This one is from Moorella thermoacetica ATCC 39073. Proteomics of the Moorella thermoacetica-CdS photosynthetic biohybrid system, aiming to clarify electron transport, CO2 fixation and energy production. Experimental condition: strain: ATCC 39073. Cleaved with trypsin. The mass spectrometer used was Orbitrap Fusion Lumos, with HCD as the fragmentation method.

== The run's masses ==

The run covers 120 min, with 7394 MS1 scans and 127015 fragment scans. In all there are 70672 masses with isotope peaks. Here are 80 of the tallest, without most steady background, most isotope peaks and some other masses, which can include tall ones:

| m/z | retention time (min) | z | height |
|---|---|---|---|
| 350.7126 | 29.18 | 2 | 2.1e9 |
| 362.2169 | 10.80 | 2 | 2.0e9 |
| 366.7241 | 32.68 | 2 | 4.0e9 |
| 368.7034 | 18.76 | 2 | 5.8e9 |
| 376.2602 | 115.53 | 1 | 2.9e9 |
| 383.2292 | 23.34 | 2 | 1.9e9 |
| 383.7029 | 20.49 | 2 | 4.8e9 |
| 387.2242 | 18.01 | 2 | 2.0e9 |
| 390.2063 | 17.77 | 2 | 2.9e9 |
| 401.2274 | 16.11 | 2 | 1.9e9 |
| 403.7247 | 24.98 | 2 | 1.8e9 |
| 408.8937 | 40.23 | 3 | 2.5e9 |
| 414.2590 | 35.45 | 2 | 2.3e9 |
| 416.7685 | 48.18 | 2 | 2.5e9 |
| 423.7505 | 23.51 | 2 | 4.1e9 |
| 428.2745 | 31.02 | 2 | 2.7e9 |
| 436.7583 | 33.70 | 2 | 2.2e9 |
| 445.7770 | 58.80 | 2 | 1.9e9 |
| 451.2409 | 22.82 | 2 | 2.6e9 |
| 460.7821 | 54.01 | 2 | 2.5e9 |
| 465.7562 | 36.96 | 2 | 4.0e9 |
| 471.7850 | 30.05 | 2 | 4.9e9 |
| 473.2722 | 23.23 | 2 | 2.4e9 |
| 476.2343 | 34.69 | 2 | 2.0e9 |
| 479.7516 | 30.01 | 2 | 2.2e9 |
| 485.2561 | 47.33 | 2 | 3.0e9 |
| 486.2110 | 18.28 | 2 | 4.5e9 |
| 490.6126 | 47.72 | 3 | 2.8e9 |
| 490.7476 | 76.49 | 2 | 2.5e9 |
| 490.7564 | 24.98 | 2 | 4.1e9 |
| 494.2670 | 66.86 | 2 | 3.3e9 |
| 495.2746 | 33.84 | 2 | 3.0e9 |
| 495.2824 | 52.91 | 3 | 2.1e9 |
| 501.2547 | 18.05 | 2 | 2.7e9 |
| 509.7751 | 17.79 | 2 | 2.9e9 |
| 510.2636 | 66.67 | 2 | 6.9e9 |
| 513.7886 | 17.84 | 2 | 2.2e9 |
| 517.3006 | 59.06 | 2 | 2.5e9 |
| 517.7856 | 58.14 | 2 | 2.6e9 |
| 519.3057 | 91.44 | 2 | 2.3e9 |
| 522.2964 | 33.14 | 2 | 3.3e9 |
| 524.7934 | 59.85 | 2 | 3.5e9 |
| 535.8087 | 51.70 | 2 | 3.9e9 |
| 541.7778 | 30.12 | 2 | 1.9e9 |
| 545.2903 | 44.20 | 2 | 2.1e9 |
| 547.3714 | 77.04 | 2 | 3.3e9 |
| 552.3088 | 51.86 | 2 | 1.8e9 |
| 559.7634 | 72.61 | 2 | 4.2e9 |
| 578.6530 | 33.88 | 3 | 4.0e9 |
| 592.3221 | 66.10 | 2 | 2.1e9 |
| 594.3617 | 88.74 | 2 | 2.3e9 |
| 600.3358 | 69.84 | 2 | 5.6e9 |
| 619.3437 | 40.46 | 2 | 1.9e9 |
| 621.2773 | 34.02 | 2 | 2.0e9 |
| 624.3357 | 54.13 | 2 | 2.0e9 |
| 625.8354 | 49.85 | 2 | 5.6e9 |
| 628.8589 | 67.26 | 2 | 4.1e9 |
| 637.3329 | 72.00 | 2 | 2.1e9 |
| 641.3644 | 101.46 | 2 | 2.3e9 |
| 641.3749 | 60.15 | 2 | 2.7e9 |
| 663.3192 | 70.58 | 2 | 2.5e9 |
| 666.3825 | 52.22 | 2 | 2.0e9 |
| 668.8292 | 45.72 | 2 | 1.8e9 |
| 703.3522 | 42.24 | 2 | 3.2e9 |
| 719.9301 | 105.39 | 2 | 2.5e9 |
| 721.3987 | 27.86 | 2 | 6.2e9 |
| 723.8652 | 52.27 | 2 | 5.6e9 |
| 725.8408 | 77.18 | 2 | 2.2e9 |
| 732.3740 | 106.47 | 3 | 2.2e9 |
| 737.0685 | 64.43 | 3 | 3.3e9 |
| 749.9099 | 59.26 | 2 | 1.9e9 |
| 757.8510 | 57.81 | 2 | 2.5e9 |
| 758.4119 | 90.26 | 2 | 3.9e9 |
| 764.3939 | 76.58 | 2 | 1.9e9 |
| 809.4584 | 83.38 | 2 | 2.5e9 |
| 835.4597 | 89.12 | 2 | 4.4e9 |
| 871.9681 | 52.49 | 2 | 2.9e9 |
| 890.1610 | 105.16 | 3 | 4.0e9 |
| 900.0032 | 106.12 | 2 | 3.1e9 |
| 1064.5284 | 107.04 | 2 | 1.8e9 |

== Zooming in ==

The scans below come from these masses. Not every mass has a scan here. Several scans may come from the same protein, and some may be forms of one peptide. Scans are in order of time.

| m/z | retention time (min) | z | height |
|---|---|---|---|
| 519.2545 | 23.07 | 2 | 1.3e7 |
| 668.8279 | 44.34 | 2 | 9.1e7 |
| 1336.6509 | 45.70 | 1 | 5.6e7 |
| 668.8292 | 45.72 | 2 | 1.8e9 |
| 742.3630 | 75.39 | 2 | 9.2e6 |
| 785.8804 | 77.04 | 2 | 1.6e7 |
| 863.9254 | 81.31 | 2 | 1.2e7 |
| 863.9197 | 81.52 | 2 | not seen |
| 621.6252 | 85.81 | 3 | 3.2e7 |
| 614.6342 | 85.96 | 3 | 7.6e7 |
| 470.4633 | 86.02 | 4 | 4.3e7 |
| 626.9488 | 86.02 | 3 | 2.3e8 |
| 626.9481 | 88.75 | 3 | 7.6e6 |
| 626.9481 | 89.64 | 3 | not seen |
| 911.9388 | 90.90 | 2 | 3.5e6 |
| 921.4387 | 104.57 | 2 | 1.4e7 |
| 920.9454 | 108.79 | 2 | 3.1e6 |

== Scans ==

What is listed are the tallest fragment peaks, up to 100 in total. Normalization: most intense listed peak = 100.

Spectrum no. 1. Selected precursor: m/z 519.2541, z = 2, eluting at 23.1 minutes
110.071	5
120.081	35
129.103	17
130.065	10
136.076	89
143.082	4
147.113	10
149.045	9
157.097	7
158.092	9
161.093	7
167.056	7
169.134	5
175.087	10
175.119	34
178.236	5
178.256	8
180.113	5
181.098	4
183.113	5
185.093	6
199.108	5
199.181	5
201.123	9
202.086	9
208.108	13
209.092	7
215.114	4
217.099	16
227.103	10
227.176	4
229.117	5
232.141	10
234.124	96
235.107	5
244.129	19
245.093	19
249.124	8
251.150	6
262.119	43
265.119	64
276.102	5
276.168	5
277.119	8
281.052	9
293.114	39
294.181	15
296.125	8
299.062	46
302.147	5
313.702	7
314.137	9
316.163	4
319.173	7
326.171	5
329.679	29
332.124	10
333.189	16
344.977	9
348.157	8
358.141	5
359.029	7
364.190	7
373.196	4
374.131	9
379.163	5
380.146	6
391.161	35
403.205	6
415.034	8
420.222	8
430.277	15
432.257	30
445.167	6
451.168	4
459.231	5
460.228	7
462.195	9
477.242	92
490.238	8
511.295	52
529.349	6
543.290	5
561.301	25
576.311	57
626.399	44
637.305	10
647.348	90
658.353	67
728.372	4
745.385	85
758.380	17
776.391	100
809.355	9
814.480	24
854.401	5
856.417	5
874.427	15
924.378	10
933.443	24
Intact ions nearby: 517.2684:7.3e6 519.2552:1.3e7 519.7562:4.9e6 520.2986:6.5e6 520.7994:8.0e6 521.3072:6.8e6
Best hit: NFEAVGTSGR [very strong, 99%]
Source protein: Copper amine oxidase-like protein (Moth_2343, Q2RG10)
Annotation:
  120.081 Imm-F
  158.092 y1-NH3
  175.119 y1
  215.114 y2-NH3
  232.141 y2
  234.124 a2
  245.093 b2-NH3
  262.119 b2
  302.147 y3-NH3
  319.173 y3
  348.157 int FEA
  374.131 b3-NH3
  391.161 b3
  420.222 y4
  459.231 y5-H2O
  462.195 b4
  477.242 y5
  576.311 y6
  647.348 y7
  758.380 y8-H2O
  776.391 y8

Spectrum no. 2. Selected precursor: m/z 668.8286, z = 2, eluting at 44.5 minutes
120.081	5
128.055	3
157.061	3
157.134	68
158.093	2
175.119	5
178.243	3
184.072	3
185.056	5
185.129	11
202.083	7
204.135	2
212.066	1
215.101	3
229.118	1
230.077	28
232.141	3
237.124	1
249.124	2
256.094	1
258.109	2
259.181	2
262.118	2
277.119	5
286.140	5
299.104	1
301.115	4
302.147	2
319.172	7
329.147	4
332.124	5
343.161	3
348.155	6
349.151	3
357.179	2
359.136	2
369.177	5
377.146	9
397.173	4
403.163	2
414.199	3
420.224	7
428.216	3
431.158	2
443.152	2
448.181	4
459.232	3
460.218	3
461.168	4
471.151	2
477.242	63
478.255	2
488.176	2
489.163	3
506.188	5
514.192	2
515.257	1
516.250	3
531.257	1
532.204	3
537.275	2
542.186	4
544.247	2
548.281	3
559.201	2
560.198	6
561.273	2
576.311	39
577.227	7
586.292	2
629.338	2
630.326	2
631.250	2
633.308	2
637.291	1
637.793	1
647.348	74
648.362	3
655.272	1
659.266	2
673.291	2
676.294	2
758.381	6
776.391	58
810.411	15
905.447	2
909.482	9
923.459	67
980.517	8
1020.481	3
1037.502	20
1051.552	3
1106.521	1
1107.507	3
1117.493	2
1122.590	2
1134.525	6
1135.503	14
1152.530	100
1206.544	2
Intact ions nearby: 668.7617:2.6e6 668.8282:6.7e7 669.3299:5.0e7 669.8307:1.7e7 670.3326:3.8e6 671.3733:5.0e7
Compared with scan 1, this peptide measures about 299.15 Da heavier. Shared peaks include that scan's y1, y2, y3, y4, y5, y6, y7 and y8. Moved by the same mass: that scan's b2 to 561.273 (b5 here).
Best hit: AIDNFEAVGTSGR [very strong, 99%]
Source protein: Copper amine oxidase-like protein (Moth_2343, Q2RG10)
Annotation:
  120.081 Imm-F
  157.134 a2
  158.093 y1-NH3
  175.119 y1
  185.129 b2
  202.083 int DN-CO
  229.118 int ID
  230.077 int DN
  232.141 y2
  249.124 int FE-CO
  262.118 int NF
  277.119 int FE
  302.147 y3-NH3
  319.172 y3
  343.161 int IDN
  348.155 int FEA
  357.179 int EAVG
  377.146 int DNF
  397.173 b4-NH3
  414.199 b4
  420.224 y4
  459.232 y5-H2O
  460.218 y5-NH3
  477.242 y5
  506.188 int DNFE
  561.273 b5
  576.311 y6
  629.338 y7-H2O
  630.326 y7-NH3
  633.308 y12 2+
  647.348 y7
  758.381 y8-H2O
  776.391 y8
  905.447 y9-H2O
  923.459 y9
  1020.481 y10-NH3
  1037.502 y10
  1134.525 y11-H2O
  1135.503 y11-NH3
  1152.530 y11

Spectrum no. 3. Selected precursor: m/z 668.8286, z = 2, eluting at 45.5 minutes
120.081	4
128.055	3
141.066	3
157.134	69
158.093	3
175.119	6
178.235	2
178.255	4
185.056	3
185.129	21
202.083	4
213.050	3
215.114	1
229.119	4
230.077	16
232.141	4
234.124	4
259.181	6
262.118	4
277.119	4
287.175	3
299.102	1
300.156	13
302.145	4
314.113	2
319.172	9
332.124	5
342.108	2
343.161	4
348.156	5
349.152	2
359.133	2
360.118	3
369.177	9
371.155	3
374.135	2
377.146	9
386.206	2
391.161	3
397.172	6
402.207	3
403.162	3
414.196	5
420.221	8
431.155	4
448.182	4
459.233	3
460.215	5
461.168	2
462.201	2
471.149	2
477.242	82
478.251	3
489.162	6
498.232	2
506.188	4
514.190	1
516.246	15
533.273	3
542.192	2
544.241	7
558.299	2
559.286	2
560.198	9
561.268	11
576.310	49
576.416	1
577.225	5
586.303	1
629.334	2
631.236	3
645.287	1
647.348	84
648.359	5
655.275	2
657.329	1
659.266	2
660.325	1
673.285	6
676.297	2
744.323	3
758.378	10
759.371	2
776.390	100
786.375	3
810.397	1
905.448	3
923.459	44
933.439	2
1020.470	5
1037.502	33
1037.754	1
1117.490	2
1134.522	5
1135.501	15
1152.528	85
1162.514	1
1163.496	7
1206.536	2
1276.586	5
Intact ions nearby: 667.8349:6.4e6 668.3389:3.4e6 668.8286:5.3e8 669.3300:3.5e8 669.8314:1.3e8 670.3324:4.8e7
Same precursor as scan 2. Shared peaks include that scan's y4, y5, y6, y7, y8, y9, y10 and y11.
Best hit: AIDNFEAVGTSGR [very strong, 99%]
Source protein: Copper amine oxidase-like protein (Moth_2343, Q2RG10)
Annotation:
  120.081 Imm-F
  157.134 a2
  158.093 y1-NH3
  175.119 y1
  185.129 b2
  202.083 int DN-CO
  215.114 y2-NH3
  229.119 int ID
  230.077 int DN
  232.141 y2
  234.124 int NF-CO
  262.118 int NF
  277.119 int FE
  300.156 b3
  302.145 y3-NH3
  319.172 y3
  343.161 int IDN
  348.156 int FEA
  377.146 int DNF
  386.206 a4
  391.161 int NFE
  397.172 b4-NH3
  402.207 y4-H2O
  414.196 b4
  420.221 y4
  459.233 y5-H2O
  460.215 y5-NH3
  462.201 int NFEA
  477.242 y5
  506.188 int DNFE
  533.273 a5
  544.241 b5-NH3
  558.299 y6-H2O
  559.286 y6-NH3
  561.268 b5
  576.310 y6
  629.334 y7-H2O
  647.348 y7
  673.285 b6-NH3
  744.323 b7-NH3
  758.378 y8-H2O
  759.371 y8-NH3
  776.390 y8
  905.448 y9-H2O
  923.459 y9
  1020.470 y10-NH3
  1037.502 y10
  1134.522 y11-H2O
  1135.501 y11-NH3
  1152.528 y11

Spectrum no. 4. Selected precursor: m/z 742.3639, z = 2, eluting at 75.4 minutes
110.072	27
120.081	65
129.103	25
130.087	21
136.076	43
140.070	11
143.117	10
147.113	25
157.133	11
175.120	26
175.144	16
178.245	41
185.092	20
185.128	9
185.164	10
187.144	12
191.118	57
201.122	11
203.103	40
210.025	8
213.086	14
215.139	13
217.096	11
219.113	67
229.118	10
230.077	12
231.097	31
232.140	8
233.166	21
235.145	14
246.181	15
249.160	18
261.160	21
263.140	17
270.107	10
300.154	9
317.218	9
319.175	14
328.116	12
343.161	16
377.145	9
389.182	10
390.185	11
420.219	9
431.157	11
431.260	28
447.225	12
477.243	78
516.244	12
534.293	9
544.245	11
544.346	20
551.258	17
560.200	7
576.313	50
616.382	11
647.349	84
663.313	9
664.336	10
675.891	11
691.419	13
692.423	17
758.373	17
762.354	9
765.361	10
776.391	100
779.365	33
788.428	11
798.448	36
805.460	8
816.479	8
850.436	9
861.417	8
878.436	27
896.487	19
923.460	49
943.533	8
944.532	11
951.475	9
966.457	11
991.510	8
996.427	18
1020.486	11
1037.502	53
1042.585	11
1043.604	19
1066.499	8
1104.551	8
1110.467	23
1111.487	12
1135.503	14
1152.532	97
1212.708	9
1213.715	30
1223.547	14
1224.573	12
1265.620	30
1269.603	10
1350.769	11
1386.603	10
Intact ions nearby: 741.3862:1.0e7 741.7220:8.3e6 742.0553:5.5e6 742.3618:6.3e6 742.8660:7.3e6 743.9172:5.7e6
Relative to scan 2, this peptide measures about 147.07 Da heavier. The peaks in common include that scan's y4, y5, y6, y7, y8, y9, y10 and y11.
Best hit: FAIDNFEAVGTSGR [very strong, 99%]
Source protein: Copper amine oxidase-like protein (Moth_2343, Q2RG10)
Annotation:
  120.081 Imm-F
  157.133 int AI-CO
  175.120 y1
  185.128 int AI
  191.118 a2
  201.122 int ID-CO
  219.113 b2
  229.118 int ID
  230.077 int DN
  232.140 y2
  300.154 int AID
  319.175 y3
  343.161 int IDN
  377.145 int DNF
  420.219 y4
  447.225 b4
  477.243 y5
  544.245 b5-NH3
  576.313 y6
  647.349 y7
  776.391 y8
  923.460 y9
  1020.486 y10-NH3
  1037.502 y10
  1135.503 y11-NH3
  1152.532 y11
  1265.620 y12

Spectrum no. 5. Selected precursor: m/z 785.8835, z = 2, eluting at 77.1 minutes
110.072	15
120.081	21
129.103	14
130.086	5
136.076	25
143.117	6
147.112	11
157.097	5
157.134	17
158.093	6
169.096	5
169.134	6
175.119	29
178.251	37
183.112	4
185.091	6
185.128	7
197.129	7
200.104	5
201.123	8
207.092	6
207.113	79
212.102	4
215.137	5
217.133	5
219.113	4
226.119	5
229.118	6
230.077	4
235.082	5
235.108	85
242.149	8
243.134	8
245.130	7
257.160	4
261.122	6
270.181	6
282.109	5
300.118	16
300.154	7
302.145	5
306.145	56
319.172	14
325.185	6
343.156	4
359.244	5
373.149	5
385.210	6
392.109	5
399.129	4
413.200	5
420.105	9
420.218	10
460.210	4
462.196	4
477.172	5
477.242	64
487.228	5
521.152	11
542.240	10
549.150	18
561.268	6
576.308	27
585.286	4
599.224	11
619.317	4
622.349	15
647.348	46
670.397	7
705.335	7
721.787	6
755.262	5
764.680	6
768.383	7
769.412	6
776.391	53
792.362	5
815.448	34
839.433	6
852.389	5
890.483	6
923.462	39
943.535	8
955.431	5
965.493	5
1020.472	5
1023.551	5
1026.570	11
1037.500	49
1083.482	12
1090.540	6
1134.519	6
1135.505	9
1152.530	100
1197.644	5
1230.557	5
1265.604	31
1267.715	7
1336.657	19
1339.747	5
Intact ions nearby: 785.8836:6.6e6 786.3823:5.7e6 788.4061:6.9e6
Relative to scan 4, the neutral mass is about 87.04 Da heavier. The peaks in common include scan 4's y5, y6, y7, y8, y9, y10, y11 and y12. Shifted by that mass: scan 4's b2 to 306.145 (b3 here).
Best hit: SFAIDNFEAVGTSGR [very strong, 99%]
Source protein: Copper amine oxidase-like protein (Moth_2343, Q2RG10)
Annotation:
  120.081 Imm-F
  129.103 int VG-CO
  157.097 int VG
  157.134 int AI-CO
  158.093 y1-NH3
  175.119 y1
  185.128 int AI
  201.123 int ID-CO
  207.113 a2
  219.113 int FA
  229.118 int ID
  230.077 int DN
  235.108 b2
  300.154 int AID
  302.145 y3-NH3
  306.145 b3
  319.172 y3
  420.218 y4
  460.210 y5-NH3
  462.196 int NFEA
  477.242 y5
  576.308 y6
  647.348 y7
  776.391 y8
  923.462 y9
  1020.472 y10-NH3
  1037.500 y10
  1134.519 b11-NH3
  1135.505 y11-NH3
  1152.530 y11
  1265.604 y12
  1336.657 y13

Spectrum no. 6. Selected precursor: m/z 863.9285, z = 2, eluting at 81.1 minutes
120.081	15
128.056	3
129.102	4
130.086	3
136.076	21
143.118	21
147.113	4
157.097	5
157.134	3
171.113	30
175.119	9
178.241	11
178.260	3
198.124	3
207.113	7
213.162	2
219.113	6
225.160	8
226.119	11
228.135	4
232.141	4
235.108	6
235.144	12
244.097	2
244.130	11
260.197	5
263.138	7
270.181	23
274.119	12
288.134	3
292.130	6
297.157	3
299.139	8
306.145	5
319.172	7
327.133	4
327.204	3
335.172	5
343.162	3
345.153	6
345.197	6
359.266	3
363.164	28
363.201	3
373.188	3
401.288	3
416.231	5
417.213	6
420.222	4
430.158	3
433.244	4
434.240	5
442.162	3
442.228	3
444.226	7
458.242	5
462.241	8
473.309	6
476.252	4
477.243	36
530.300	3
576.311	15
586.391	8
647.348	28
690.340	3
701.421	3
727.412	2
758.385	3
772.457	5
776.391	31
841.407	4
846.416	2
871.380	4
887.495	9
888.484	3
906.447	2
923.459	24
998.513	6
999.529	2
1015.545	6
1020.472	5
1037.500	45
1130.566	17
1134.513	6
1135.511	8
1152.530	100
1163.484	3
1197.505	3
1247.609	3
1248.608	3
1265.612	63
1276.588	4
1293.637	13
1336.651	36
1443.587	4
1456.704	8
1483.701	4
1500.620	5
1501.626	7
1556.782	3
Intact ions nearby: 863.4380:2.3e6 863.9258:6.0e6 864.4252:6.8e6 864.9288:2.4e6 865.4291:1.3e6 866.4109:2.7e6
Relative to scan 5, the neutral mass is about 156.09 Da heavier. The peaks in common include scan 5's y6, y7, y8, y9, y10, y11, y12 and y13.
Best hit: VGSFAIDNFEAVGTSGR [very strong, 99%]
Source protein: Copper amine oxidase-like protein (Moth_2343, Q2RG10)
Annotation:
  120.081 Imm-F
  129.102 a2
  143.118 int AV-CO
  157.097 b2
  171.113 int AV
  175.119 y1
  207.113 int SF-CO
  219.113 int FA
  226.119 b3-H2O
  228.135 int AVG
  232.141 y2
  235.108 int SF
  244.130 b3
  274.119 int GSF-H2O
  288.134 int SFA-H2O
  292.130 int GSF
  306.145 int SFA
  319.172 y3
  343.162 int IDN
  363.164 int GSFA
  373.188 b4-H2O
  420.222 y4
  444.226 b5-H2O
  477.243 y5
  576.311 y6
  647.348 y7
  690.340 b7
  758.385 y8-H2O
  776.391 y8
  923.459 y9
  1020.472 y10-NH3
  1037.500 y10
  1134.513 b11-NH3
  1135.511 y11-NH3
  1152.530 y11
  1247.609 y12-H2O
  1248.608 y12-H2O M+1
  1265.612 y12
  1336.651 y13

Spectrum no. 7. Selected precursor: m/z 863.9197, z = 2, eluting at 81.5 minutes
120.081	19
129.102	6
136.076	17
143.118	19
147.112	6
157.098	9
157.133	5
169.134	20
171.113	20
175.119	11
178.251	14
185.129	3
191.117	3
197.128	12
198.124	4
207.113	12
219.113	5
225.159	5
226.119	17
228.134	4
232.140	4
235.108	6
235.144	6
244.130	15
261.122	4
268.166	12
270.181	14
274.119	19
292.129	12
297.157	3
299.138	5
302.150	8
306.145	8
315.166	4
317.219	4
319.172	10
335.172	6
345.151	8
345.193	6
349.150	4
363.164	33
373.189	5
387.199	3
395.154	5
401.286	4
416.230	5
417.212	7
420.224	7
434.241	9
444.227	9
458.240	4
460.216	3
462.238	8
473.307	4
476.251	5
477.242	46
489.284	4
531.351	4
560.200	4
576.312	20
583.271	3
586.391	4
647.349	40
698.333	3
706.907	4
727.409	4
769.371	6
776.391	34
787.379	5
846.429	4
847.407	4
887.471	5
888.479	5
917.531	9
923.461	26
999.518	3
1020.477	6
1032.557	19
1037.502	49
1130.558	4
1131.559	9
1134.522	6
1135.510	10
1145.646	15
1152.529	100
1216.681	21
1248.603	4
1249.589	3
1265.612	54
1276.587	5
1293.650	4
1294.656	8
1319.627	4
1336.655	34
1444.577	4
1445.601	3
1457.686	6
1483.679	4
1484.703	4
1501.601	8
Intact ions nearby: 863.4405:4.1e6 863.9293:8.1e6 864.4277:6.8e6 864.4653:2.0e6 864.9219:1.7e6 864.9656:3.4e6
The same precursor as scan 6 and at about the same time. Recurring here: that scan's y6, y7, y8, y9, y10, y11, y12 and y13.
Best hit: VGSFAIDNFEAVGTSGR [very strong, 99%]
Source protein: Copper amine oxidase-like protein (Moth_2343, Q2RG10)
Annotation:
  120.081 Imm-F
  129.102 a2
  143.118 int AV-CO
  157.098 b2
  157.133 int AI-CO
  171.113 int AV
  175.119 y1
  185.129 int AI
  191.117 int FA-CO
  207.113 int SF-CO
  219.113 int FA
  226.119 b3-H2O
  228.134 int AVG
  232.140 y2
  235.108 int SF
  244.130 b3
  274.119 int GSF-H2O
  292.129 int GSF
  302.150 y3-NH3
  306.145 int SFA
  319.172 y3
  363.164 int GSFA
  373.189 b4-H2O
  420.224 y4
  434.241 a5
  444.227 b5-H2O
  460.216 y5-NH3
  462.238 b5
  477.242 y5
  576.312 y6
  647.349 y7
  776.391 y8
  923.461 y9
  1020.477 y10-NH3
  1037.502 y10
  1134.522 b11-NH3
  1135.510 y11-NH3
  1152.529 y11
  1265.612 y12
  1319.627 y13-NH3
  1336.655 y13

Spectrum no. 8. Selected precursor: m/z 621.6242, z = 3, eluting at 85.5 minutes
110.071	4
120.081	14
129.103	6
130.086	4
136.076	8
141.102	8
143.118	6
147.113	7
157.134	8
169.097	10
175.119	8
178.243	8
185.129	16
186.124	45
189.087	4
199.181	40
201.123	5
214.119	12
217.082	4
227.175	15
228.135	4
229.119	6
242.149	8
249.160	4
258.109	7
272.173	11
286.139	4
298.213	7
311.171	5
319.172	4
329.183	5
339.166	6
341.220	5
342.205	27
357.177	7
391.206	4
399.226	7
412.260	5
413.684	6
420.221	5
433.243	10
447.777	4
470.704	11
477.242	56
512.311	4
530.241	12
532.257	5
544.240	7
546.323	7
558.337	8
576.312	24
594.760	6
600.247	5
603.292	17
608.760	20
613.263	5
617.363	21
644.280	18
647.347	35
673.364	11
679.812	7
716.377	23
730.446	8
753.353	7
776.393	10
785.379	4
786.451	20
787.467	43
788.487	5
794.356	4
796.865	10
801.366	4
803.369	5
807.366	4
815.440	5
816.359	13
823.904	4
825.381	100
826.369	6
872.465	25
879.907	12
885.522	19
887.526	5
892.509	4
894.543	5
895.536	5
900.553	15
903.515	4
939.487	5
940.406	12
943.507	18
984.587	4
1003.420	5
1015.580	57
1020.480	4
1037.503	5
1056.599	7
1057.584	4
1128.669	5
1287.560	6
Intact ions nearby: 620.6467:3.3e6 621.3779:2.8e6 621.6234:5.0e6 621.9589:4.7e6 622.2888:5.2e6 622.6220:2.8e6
Compared with scan 6, the neutral mass is about 136.01 Da heavier. The peaks in common include that scan's y1, y3, y4, y5, y6, y7, y8 and y10.
Best hit: NVGSFAIDNFEAVGTSGR with a sodium ion in place of a proton (+21.982 Da) (unlocalised) [strong, 90%]
Source protein: Copper amine oxidase-like protein (Moth_2343, Q2RG10)
Annotation:
  120.081 Imm-F
  175.119 y1
  186.124 a2
  214.119 b2
  228.135 int AVG
  319.172 y3
  329.183 int AVGT
  357.177 int EAVG
  420.221 y4
  477.242 y5
  576.312 y6
  647.347 y7
  679.812 y13 2+
  753.353 y14 2+
  776.393 y8
  796.865 y15 2+
  825.381 y16 2+
  826.369 b8
  940.406 b9
  1020.480 y10-NH3
  1037.503 y10
  1287.560 b12

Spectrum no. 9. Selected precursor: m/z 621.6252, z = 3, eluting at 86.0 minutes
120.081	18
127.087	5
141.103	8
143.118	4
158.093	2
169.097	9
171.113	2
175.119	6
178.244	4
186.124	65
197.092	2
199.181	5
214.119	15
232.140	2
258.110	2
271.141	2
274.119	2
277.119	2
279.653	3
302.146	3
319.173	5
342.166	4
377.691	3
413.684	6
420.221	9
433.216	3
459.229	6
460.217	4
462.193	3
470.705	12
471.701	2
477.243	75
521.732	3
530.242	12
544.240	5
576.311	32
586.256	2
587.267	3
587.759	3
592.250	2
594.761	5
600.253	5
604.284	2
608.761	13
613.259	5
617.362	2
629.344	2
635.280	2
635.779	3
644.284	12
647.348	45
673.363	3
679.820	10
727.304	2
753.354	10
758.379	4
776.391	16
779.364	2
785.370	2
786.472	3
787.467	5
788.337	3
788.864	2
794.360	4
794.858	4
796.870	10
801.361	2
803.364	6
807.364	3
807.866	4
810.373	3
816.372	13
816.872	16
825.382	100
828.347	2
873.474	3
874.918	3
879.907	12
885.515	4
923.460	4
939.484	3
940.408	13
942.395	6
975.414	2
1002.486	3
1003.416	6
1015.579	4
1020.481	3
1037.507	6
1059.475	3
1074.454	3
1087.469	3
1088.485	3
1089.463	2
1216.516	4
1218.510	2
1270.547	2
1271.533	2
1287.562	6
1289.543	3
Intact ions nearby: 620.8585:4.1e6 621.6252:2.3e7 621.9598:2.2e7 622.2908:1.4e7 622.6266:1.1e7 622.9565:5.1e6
The same precursor as scan 8 and at about the same time. The peaks in common include scan 8's y6, y7, y8, y10, y13 2+, y14 2+, y15 2+ and y16 2+.
Best hit: NVGSFAIDNFEAVGTSGR, carrying a sodium ion in place of a proton (+21.982 Da) at an undetermined site [strong, 90%]
Source protein: Copper amine oxidase-like protein (Moth_2343, Q2RG10)
Annotation:
  120.081 Imm-F
  143.118 int AV-CO
  158.093 y1-NH3
  171.113 int AV
  175.119 y1
  186.124 a2
  197.092 b2-NH3
  214.119 b2
  232.140 y2
  271.141 b3
  277.119 int FE
  279.653 y6-H2O 2+
  302.146 y3-NH3
  319.173 y3
  420.221 y4
  459.229 y5-H2O
  460.217 y5-NH3
  477.243 y5
  576.311 y6
  587.759 y11 2+
  629.344 y7-H2O
  647.348 y7
  679.820 y13 2+
  753.354 y14 2+
  758.379 y8-H2O
  776.391 y8
  796.870 y15 2+
  816.372 y16-H2O 2+
  816.872 y16-NH3 2+
  825.382 y16 2+
  874.918 y17 2+
  923.460 y9
  940.408 b9
  1020.481 y10-NH3
  1037.507 y10
  1216.516 b11
  1270.547 b12-NH3
  1287.562 b12

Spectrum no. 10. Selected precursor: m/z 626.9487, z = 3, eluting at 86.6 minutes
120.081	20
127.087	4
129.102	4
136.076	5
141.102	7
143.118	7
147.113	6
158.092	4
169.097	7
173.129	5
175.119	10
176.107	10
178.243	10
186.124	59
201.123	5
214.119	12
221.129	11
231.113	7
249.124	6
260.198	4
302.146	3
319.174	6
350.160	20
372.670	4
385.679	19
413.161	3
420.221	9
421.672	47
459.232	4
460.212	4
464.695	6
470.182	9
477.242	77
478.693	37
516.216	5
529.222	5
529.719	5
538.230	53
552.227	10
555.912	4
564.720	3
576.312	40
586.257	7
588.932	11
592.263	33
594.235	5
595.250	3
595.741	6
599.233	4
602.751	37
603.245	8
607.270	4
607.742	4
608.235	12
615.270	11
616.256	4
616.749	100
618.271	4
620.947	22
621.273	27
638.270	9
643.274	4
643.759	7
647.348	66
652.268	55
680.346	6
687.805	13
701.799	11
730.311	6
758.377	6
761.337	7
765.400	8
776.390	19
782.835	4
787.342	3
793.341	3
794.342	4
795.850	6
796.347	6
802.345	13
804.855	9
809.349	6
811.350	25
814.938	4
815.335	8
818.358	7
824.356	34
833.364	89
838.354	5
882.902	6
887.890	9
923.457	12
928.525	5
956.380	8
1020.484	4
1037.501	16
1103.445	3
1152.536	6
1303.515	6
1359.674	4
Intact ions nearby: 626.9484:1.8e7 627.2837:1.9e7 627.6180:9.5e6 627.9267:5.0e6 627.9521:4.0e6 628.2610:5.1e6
Against scan 9, the neutral mass is about 15.97 Da heavier. Recurring here: scan 9's y3, y4, y5, y6, y7, y8, y9 and y10. Moved by the same mass, divided by the ion's charge: that scan's b9 to 956.380, y11 2+ to 595.741, y13 2+ to 687.805, y14 2+ to 761.337, y15 2+ to 804.855.
Best hit: NVGSFAIDNFEAVGTSGR with a calcium ion in place of two protons (+37.947 Da); the site is not settled [strong, 90%]
Source protein: Copper amine oxidase-like protein (Moth_2343, Q2RG10)
Annotation:
  120.081 Imm-F
  158.092 y1-NH3
  175.119 y1
  186.124 a2
  214.119 b2
  302.146 y3-NH3
  319.174 y3
  420.221 y4
  459.232 y5-H2O
  460.212 y5-NH3
  477.242 y5
  555.912 y16 3+
  576.312 y6
  588.932 y17 3+
  595.741 y11 2+
  620.947 parent-H2O 3+
  621.273 parent-NH3 3+
  643.274 y12-H2O 2+
  647.348 y7
  687.805 y13 2+
  758.377 y8-H2O
  761.337 y14 2+
  776.390 y8
  795.850 y15-H2O 2+
  796.347 y15-NH3 2+
  804.855 y15 2+
  824.356 y16-H2O 2+
  833.364 y16 2+
  882.902 y17 2+
  923.457 y9
  956.380 b9
  1020.484 y10-NH3
  1037.501 y10
  1103.445 b10

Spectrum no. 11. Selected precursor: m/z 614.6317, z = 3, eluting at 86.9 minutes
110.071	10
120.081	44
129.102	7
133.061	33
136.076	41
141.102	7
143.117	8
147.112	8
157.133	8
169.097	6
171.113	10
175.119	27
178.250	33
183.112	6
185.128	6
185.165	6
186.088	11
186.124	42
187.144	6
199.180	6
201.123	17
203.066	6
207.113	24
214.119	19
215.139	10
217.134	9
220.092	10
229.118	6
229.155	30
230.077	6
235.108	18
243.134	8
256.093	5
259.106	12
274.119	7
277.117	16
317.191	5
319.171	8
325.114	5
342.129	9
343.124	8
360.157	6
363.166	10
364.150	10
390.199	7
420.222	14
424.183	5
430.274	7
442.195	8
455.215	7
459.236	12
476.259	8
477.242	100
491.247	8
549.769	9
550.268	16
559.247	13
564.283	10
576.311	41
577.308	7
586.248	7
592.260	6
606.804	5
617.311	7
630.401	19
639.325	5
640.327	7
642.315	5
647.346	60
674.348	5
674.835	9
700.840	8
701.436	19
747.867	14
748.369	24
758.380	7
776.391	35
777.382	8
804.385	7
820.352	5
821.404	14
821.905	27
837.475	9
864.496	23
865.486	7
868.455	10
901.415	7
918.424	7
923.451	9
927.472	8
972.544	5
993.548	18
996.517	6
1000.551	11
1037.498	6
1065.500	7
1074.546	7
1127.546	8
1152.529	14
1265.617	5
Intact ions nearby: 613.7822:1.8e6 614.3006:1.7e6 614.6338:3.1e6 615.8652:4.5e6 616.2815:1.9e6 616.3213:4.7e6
Best hit: NVGSFAIDNFEAVGTSGR picked at isotope +1 [very strong, 99%]
Source protein: Copper amine oxidase-like protein (Moth_2343, Q2RG10)
Annotation:
  120.081 Imm-F
  175.119 y1
  186.124 a2
  214.119 b2
  319.171 y3
  363.166 int GSFA
  420.222 y4
  459.236 y5-H2O
  477.242 y5
  559.247 b6-NH3
  576.311 y6
  647.346 y7
  758.380 y8-H2O
  776.391 y8
  804.385 b8
  901.415 b9-NH3
  918.424 b9
  923.451 y9
  1037.498 y10
  1065.500 b10
  1152.529 y11
  1265.617 y12

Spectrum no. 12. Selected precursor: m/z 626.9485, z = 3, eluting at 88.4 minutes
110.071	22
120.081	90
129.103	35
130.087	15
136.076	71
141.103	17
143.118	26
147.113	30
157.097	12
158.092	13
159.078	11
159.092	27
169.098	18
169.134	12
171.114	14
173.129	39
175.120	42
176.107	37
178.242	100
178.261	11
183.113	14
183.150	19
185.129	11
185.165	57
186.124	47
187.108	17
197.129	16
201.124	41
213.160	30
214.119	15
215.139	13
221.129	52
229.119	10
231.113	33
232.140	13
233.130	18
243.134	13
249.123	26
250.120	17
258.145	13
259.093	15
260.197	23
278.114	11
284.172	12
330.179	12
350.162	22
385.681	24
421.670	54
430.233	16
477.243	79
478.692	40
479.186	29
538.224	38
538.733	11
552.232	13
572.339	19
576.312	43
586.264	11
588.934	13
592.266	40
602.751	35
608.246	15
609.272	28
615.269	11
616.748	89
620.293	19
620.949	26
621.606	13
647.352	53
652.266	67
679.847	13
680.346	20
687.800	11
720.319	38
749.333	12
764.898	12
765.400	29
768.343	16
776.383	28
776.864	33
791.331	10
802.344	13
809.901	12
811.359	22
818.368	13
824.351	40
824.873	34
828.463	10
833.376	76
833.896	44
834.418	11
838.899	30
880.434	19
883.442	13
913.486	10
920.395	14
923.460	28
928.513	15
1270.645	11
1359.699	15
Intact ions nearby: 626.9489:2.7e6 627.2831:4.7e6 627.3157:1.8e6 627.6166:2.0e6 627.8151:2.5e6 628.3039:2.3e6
Same precursor as scan 10, but 2 min later. The peaks in common include that scan's y5, y6, y7, y8, y9, y13 2+, y16 2+ and y17 3+.
Best hit: NVGSFAIDNFEAVGTSGR + a calcium ion in place of two protons (+37.947 Da) (site open) [strong, 90%]
Source protein: Copper amine oxidase-like protein (Moth_2343, Q2RG10)
Annotation:
  120.081 Imm-F
  158.092 y1-NH3
  175.120 y1
  186.124 a2
  214.119 b2
  232.140 y2
  258.145 int VGT
  477.243 y5
  576.312 y6
  588.934 y17 3+
  620.949 parent-H2O 3+
  647.352 y7
  687.800 y13 2+
  776.383 y8
  824.351 y16-H2O 2+
  833.376 y16 2+
  923.460 y9

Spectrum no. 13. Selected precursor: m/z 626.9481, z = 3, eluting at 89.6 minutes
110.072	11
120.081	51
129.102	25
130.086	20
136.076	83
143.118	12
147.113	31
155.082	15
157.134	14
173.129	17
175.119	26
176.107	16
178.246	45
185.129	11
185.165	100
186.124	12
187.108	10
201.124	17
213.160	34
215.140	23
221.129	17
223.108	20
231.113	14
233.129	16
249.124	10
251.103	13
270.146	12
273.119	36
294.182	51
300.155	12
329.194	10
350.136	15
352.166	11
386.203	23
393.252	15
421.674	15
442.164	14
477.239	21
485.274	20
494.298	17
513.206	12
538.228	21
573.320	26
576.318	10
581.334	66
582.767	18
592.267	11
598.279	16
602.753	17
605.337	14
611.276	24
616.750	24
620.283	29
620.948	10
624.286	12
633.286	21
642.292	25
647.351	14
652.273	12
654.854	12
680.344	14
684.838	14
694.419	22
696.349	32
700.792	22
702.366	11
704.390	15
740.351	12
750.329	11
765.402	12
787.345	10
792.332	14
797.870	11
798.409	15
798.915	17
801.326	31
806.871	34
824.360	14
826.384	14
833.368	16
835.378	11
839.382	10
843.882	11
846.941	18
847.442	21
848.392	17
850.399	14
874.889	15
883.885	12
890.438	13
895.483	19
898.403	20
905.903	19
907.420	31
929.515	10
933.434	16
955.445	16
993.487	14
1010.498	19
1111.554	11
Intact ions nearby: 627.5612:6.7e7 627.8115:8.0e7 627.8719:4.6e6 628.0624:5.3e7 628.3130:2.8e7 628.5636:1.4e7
Best hit: NVGSFAIDNFEAVGTSGR + a calcium ion in place of two protons (+37.947 Da) (site open) [weak, 40%]
Source protein: Copper amine oxidase-like protein (Moth_2343, Q2RG10), if the peptide is right
Annotation:
  120.081 Imm-F
  175.119 y1
  186.124 a2
  477.239 y5
  538.228 y10 2+
  576.318 y6
  620.948 parent-H2O 3+
  647.351 y7
  652.273 y12 2+
  824.360 y16-H2O 2+
  833.368 y16 2+

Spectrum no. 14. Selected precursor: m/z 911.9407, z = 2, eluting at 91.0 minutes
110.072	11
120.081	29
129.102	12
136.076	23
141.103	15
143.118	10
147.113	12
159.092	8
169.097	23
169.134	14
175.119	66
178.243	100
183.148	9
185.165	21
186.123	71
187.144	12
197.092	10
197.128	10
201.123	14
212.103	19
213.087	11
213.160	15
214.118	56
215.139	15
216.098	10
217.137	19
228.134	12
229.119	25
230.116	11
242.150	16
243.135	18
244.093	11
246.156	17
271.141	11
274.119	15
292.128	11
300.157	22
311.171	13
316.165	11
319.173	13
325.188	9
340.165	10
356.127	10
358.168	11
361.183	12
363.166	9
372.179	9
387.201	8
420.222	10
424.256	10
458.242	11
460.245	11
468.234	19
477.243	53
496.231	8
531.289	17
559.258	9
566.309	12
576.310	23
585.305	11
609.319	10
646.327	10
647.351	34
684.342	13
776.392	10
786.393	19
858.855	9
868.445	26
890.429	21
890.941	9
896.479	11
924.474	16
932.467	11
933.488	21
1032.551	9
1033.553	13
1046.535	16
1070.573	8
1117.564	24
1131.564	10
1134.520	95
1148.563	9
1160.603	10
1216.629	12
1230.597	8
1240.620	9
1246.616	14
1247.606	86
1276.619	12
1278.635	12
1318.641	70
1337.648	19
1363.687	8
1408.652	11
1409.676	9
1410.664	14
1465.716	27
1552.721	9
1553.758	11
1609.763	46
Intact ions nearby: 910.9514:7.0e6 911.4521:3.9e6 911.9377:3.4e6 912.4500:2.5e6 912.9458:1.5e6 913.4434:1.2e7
Compared with scan 8, this peptide measures about 39.98 Da lighter. Recurring here: that scan's b2, y1, y3, y4, y5, y6, y7 and y8.
Best hit: NVGSFAID(-h2o)NFEAVGTSGR [strong, 85%]
Source protein: Copper amine oxidase-like protein (Moth_2343, Q2RG10)
Annotation:
  120.081 Imm-F
  175.119 y1
  186.123 a2
  197.092 b2-NH3
  214.118 b2
  228.134 int AVG
  271.141 b3
  274.119 int GSF-H2O
  292.128 int GSF
  300.157 int EAV
  319.173 y3
  340.165 b4-H2O
  363.166 int GSFA
  420.222 y4
  477.243 y5
  559.258 b6-NH3
  576.310 y6
  647.351 y7
  776.392 y8
  1134.520 y11
  1247.606 y12
  1318.641 y13
  1465.716 y14
  1609.763 y16

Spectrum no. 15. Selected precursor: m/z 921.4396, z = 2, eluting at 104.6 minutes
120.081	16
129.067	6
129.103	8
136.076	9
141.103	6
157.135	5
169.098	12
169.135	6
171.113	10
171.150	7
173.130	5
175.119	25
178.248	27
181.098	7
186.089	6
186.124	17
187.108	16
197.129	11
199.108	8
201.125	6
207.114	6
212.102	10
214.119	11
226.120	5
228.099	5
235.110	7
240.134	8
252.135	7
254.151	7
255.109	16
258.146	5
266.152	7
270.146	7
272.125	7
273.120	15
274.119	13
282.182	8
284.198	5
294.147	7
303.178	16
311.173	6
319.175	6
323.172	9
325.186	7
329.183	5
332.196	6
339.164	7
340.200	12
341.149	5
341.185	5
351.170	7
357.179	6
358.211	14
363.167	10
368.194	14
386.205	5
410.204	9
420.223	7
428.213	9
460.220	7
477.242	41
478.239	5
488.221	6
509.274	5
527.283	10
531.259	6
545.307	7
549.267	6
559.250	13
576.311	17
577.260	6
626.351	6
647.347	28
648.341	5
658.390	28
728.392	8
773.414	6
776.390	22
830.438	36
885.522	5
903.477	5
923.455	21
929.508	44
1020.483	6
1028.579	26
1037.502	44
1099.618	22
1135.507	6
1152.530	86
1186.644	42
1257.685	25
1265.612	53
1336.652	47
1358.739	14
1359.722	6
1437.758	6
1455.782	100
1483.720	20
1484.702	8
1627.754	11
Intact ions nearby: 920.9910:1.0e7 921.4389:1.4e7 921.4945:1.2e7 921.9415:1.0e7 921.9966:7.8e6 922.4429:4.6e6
Compared with scan 14, this peptide measures about 19.00 Da heavier. Recurring here: that scan's y1, y3, y4, y5, y6, y7 and y8.
Best hit: N(deam)VGSFAIDNFEAVGTSGR [strong, 90%]
Source protein: Copper amine oxidase-like protein (Moth_2343, Q2RG10)
Annotation:
  120.081 Imm-F
  175.119 y1
  187.108 a2
  240.134 int VGT-H2O
  258.146 int VGT
  272.125 b3
  319.175 y3
  329.183 int AVGT
  332.196 int FAI
  341.149 b4-H2O
  357.179 int EAVG
  363.167 int GSFA
  420.223 y4
  460.220 y5-NH3
  477.242 y5
  549.267 a6
  559.250 b6-H2O
  576.311 y6
  577.260 b6
  647.347 y7
  776.390 y8
  923.455 y9
  1020.483 y10-NH3
  1037.502 y10
  1135.507 y11-NH3
  1152.530 y11
  1265.612 y12
  1336.652 y13
  1483.720 y14

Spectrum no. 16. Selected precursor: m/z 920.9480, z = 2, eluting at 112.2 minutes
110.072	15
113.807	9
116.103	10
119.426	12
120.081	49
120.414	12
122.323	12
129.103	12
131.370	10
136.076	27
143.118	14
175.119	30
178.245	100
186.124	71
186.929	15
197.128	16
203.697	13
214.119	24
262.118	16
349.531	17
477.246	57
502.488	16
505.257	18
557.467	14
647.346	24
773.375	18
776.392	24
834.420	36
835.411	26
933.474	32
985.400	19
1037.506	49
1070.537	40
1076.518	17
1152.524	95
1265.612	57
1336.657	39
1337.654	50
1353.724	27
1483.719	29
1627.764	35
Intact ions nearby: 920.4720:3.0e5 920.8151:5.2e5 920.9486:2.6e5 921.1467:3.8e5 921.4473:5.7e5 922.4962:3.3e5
Compared with scan 15, the neutral mass is about 0.98 Da lighter. The peaks in common include scan 15's y5, y7, y8, y10, y11, y12, y13 and y14.
Best hit: NVGSFAIDNFEAVGTSGR [very strong, 99%]
Source protein: Copper amine oxidase-like protein (Moth_2343, Q2RG10)
Annotation:
  120.081 Imm-F
  175.119 y1
  186.124 a2
  214.119 b2
  262.118 int NF
  477.246 y5
  647.346 y7
  776.392 y8
  1037.506 y10
  1152.524 y11
  1265.612 y12
  1336.657 y13
  1337.654 y13 M+1
  1483.719 y14
  1627.764 y16

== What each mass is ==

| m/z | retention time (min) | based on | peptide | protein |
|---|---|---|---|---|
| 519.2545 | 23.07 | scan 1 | NFEAVGTSGR | Copper amine oxidase-like protein (Q2RG10) |
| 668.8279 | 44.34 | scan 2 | AIDNFEAVGTSGR | Copper amine oxidase-like protein (Q2RG10) |
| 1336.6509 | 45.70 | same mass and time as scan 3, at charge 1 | AIDNFEAVGTSGR | Copper amine oxidase-like protein (Q2RG10) |
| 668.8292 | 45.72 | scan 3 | AIDNFEAVGTSGR | Copper amine oxidase-like protein (Q2RG10) |
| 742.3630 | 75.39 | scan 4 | FAIDNFEAVGTSGR | Copper amine oxidase-like protein (Q2RG10) |
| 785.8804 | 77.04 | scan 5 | SFAIDNFEAVGTSGR | Copper amine oxidase-like protein (Q2RG10) |
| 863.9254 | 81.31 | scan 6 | VGSFAIDNFEAVGTSGR | Copper amine oxidase-like protein (Q2RG10) |
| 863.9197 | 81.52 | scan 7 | VGSFAIDNFEAVGTSGR | Copper amine oxidase-like protein (Q2RG10) |
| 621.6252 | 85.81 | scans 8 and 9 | NVGSFAIDNFEAVGTSGR with a sodium ion in place of a proton (+21.982 Da) (unlocalised) | Copper amine oxidase-like protein (Q2RG10) |
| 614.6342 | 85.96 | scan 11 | NVGSFAIDNFEAVGTSGR picked at isotope +1 | Copper amine oxidase-like protein (Q2RG10) |
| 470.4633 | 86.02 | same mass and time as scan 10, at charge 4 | NVGSFAIDNFEAVGTSGR and a calcium ion in place of two protons (+37.947 Da), position not fixed by the fragments | Copper amine oxidase-like protein (Q2RG10) |
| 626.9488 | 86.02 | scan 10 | NVGSFAIDNFEAVGTSGR plus a calcium ion in place of two protons (+37.947 Da), site not determined | Copper amine oxidase-like protein (Q2RG10) |
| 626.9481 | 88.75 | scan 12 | NVGSFAIDNFEAVGTSGR with a calcium ion in place of two protons (+37.947 Da) (unlocalised) | Copper amine oxidase-like protein (Q2RG10) |
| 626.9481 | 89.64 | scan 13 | NVGSFAIDNFEAVGTSGR, carrying a calcium ion in place of two protons (+37.947 Da) at an undetermined site (only a guess) | Copper amine oxidase-like protein (Q2RG10), if the peptide is right |
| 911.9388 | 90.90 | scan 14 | NVGSFAID(-h2o)NFEAVGTSGR | Copper amine oxidase-like protein (Q2RG10) |
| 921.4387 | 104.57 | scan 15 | N(deam)VGSFAIDNFEAVGTSGR | Copper amine oxidase-like protein (Q2RG10) |
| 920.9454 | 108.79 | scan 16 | NVGSFAIDNFEAVGTSGR | Copper amine oxidase-like protein (Q2RG10) |

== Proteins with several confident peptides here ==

- Scans 1, 2, 3, 4, 5, 6, 7, 8, 9, 10, 11, 12, 14, 15 and 16: 6 peptides of Copper amine oxidase-like protein (Moth_2343, Q2RG10). These scans cover residues 383-400 of its 751 residues. Scan 13 may belong here too.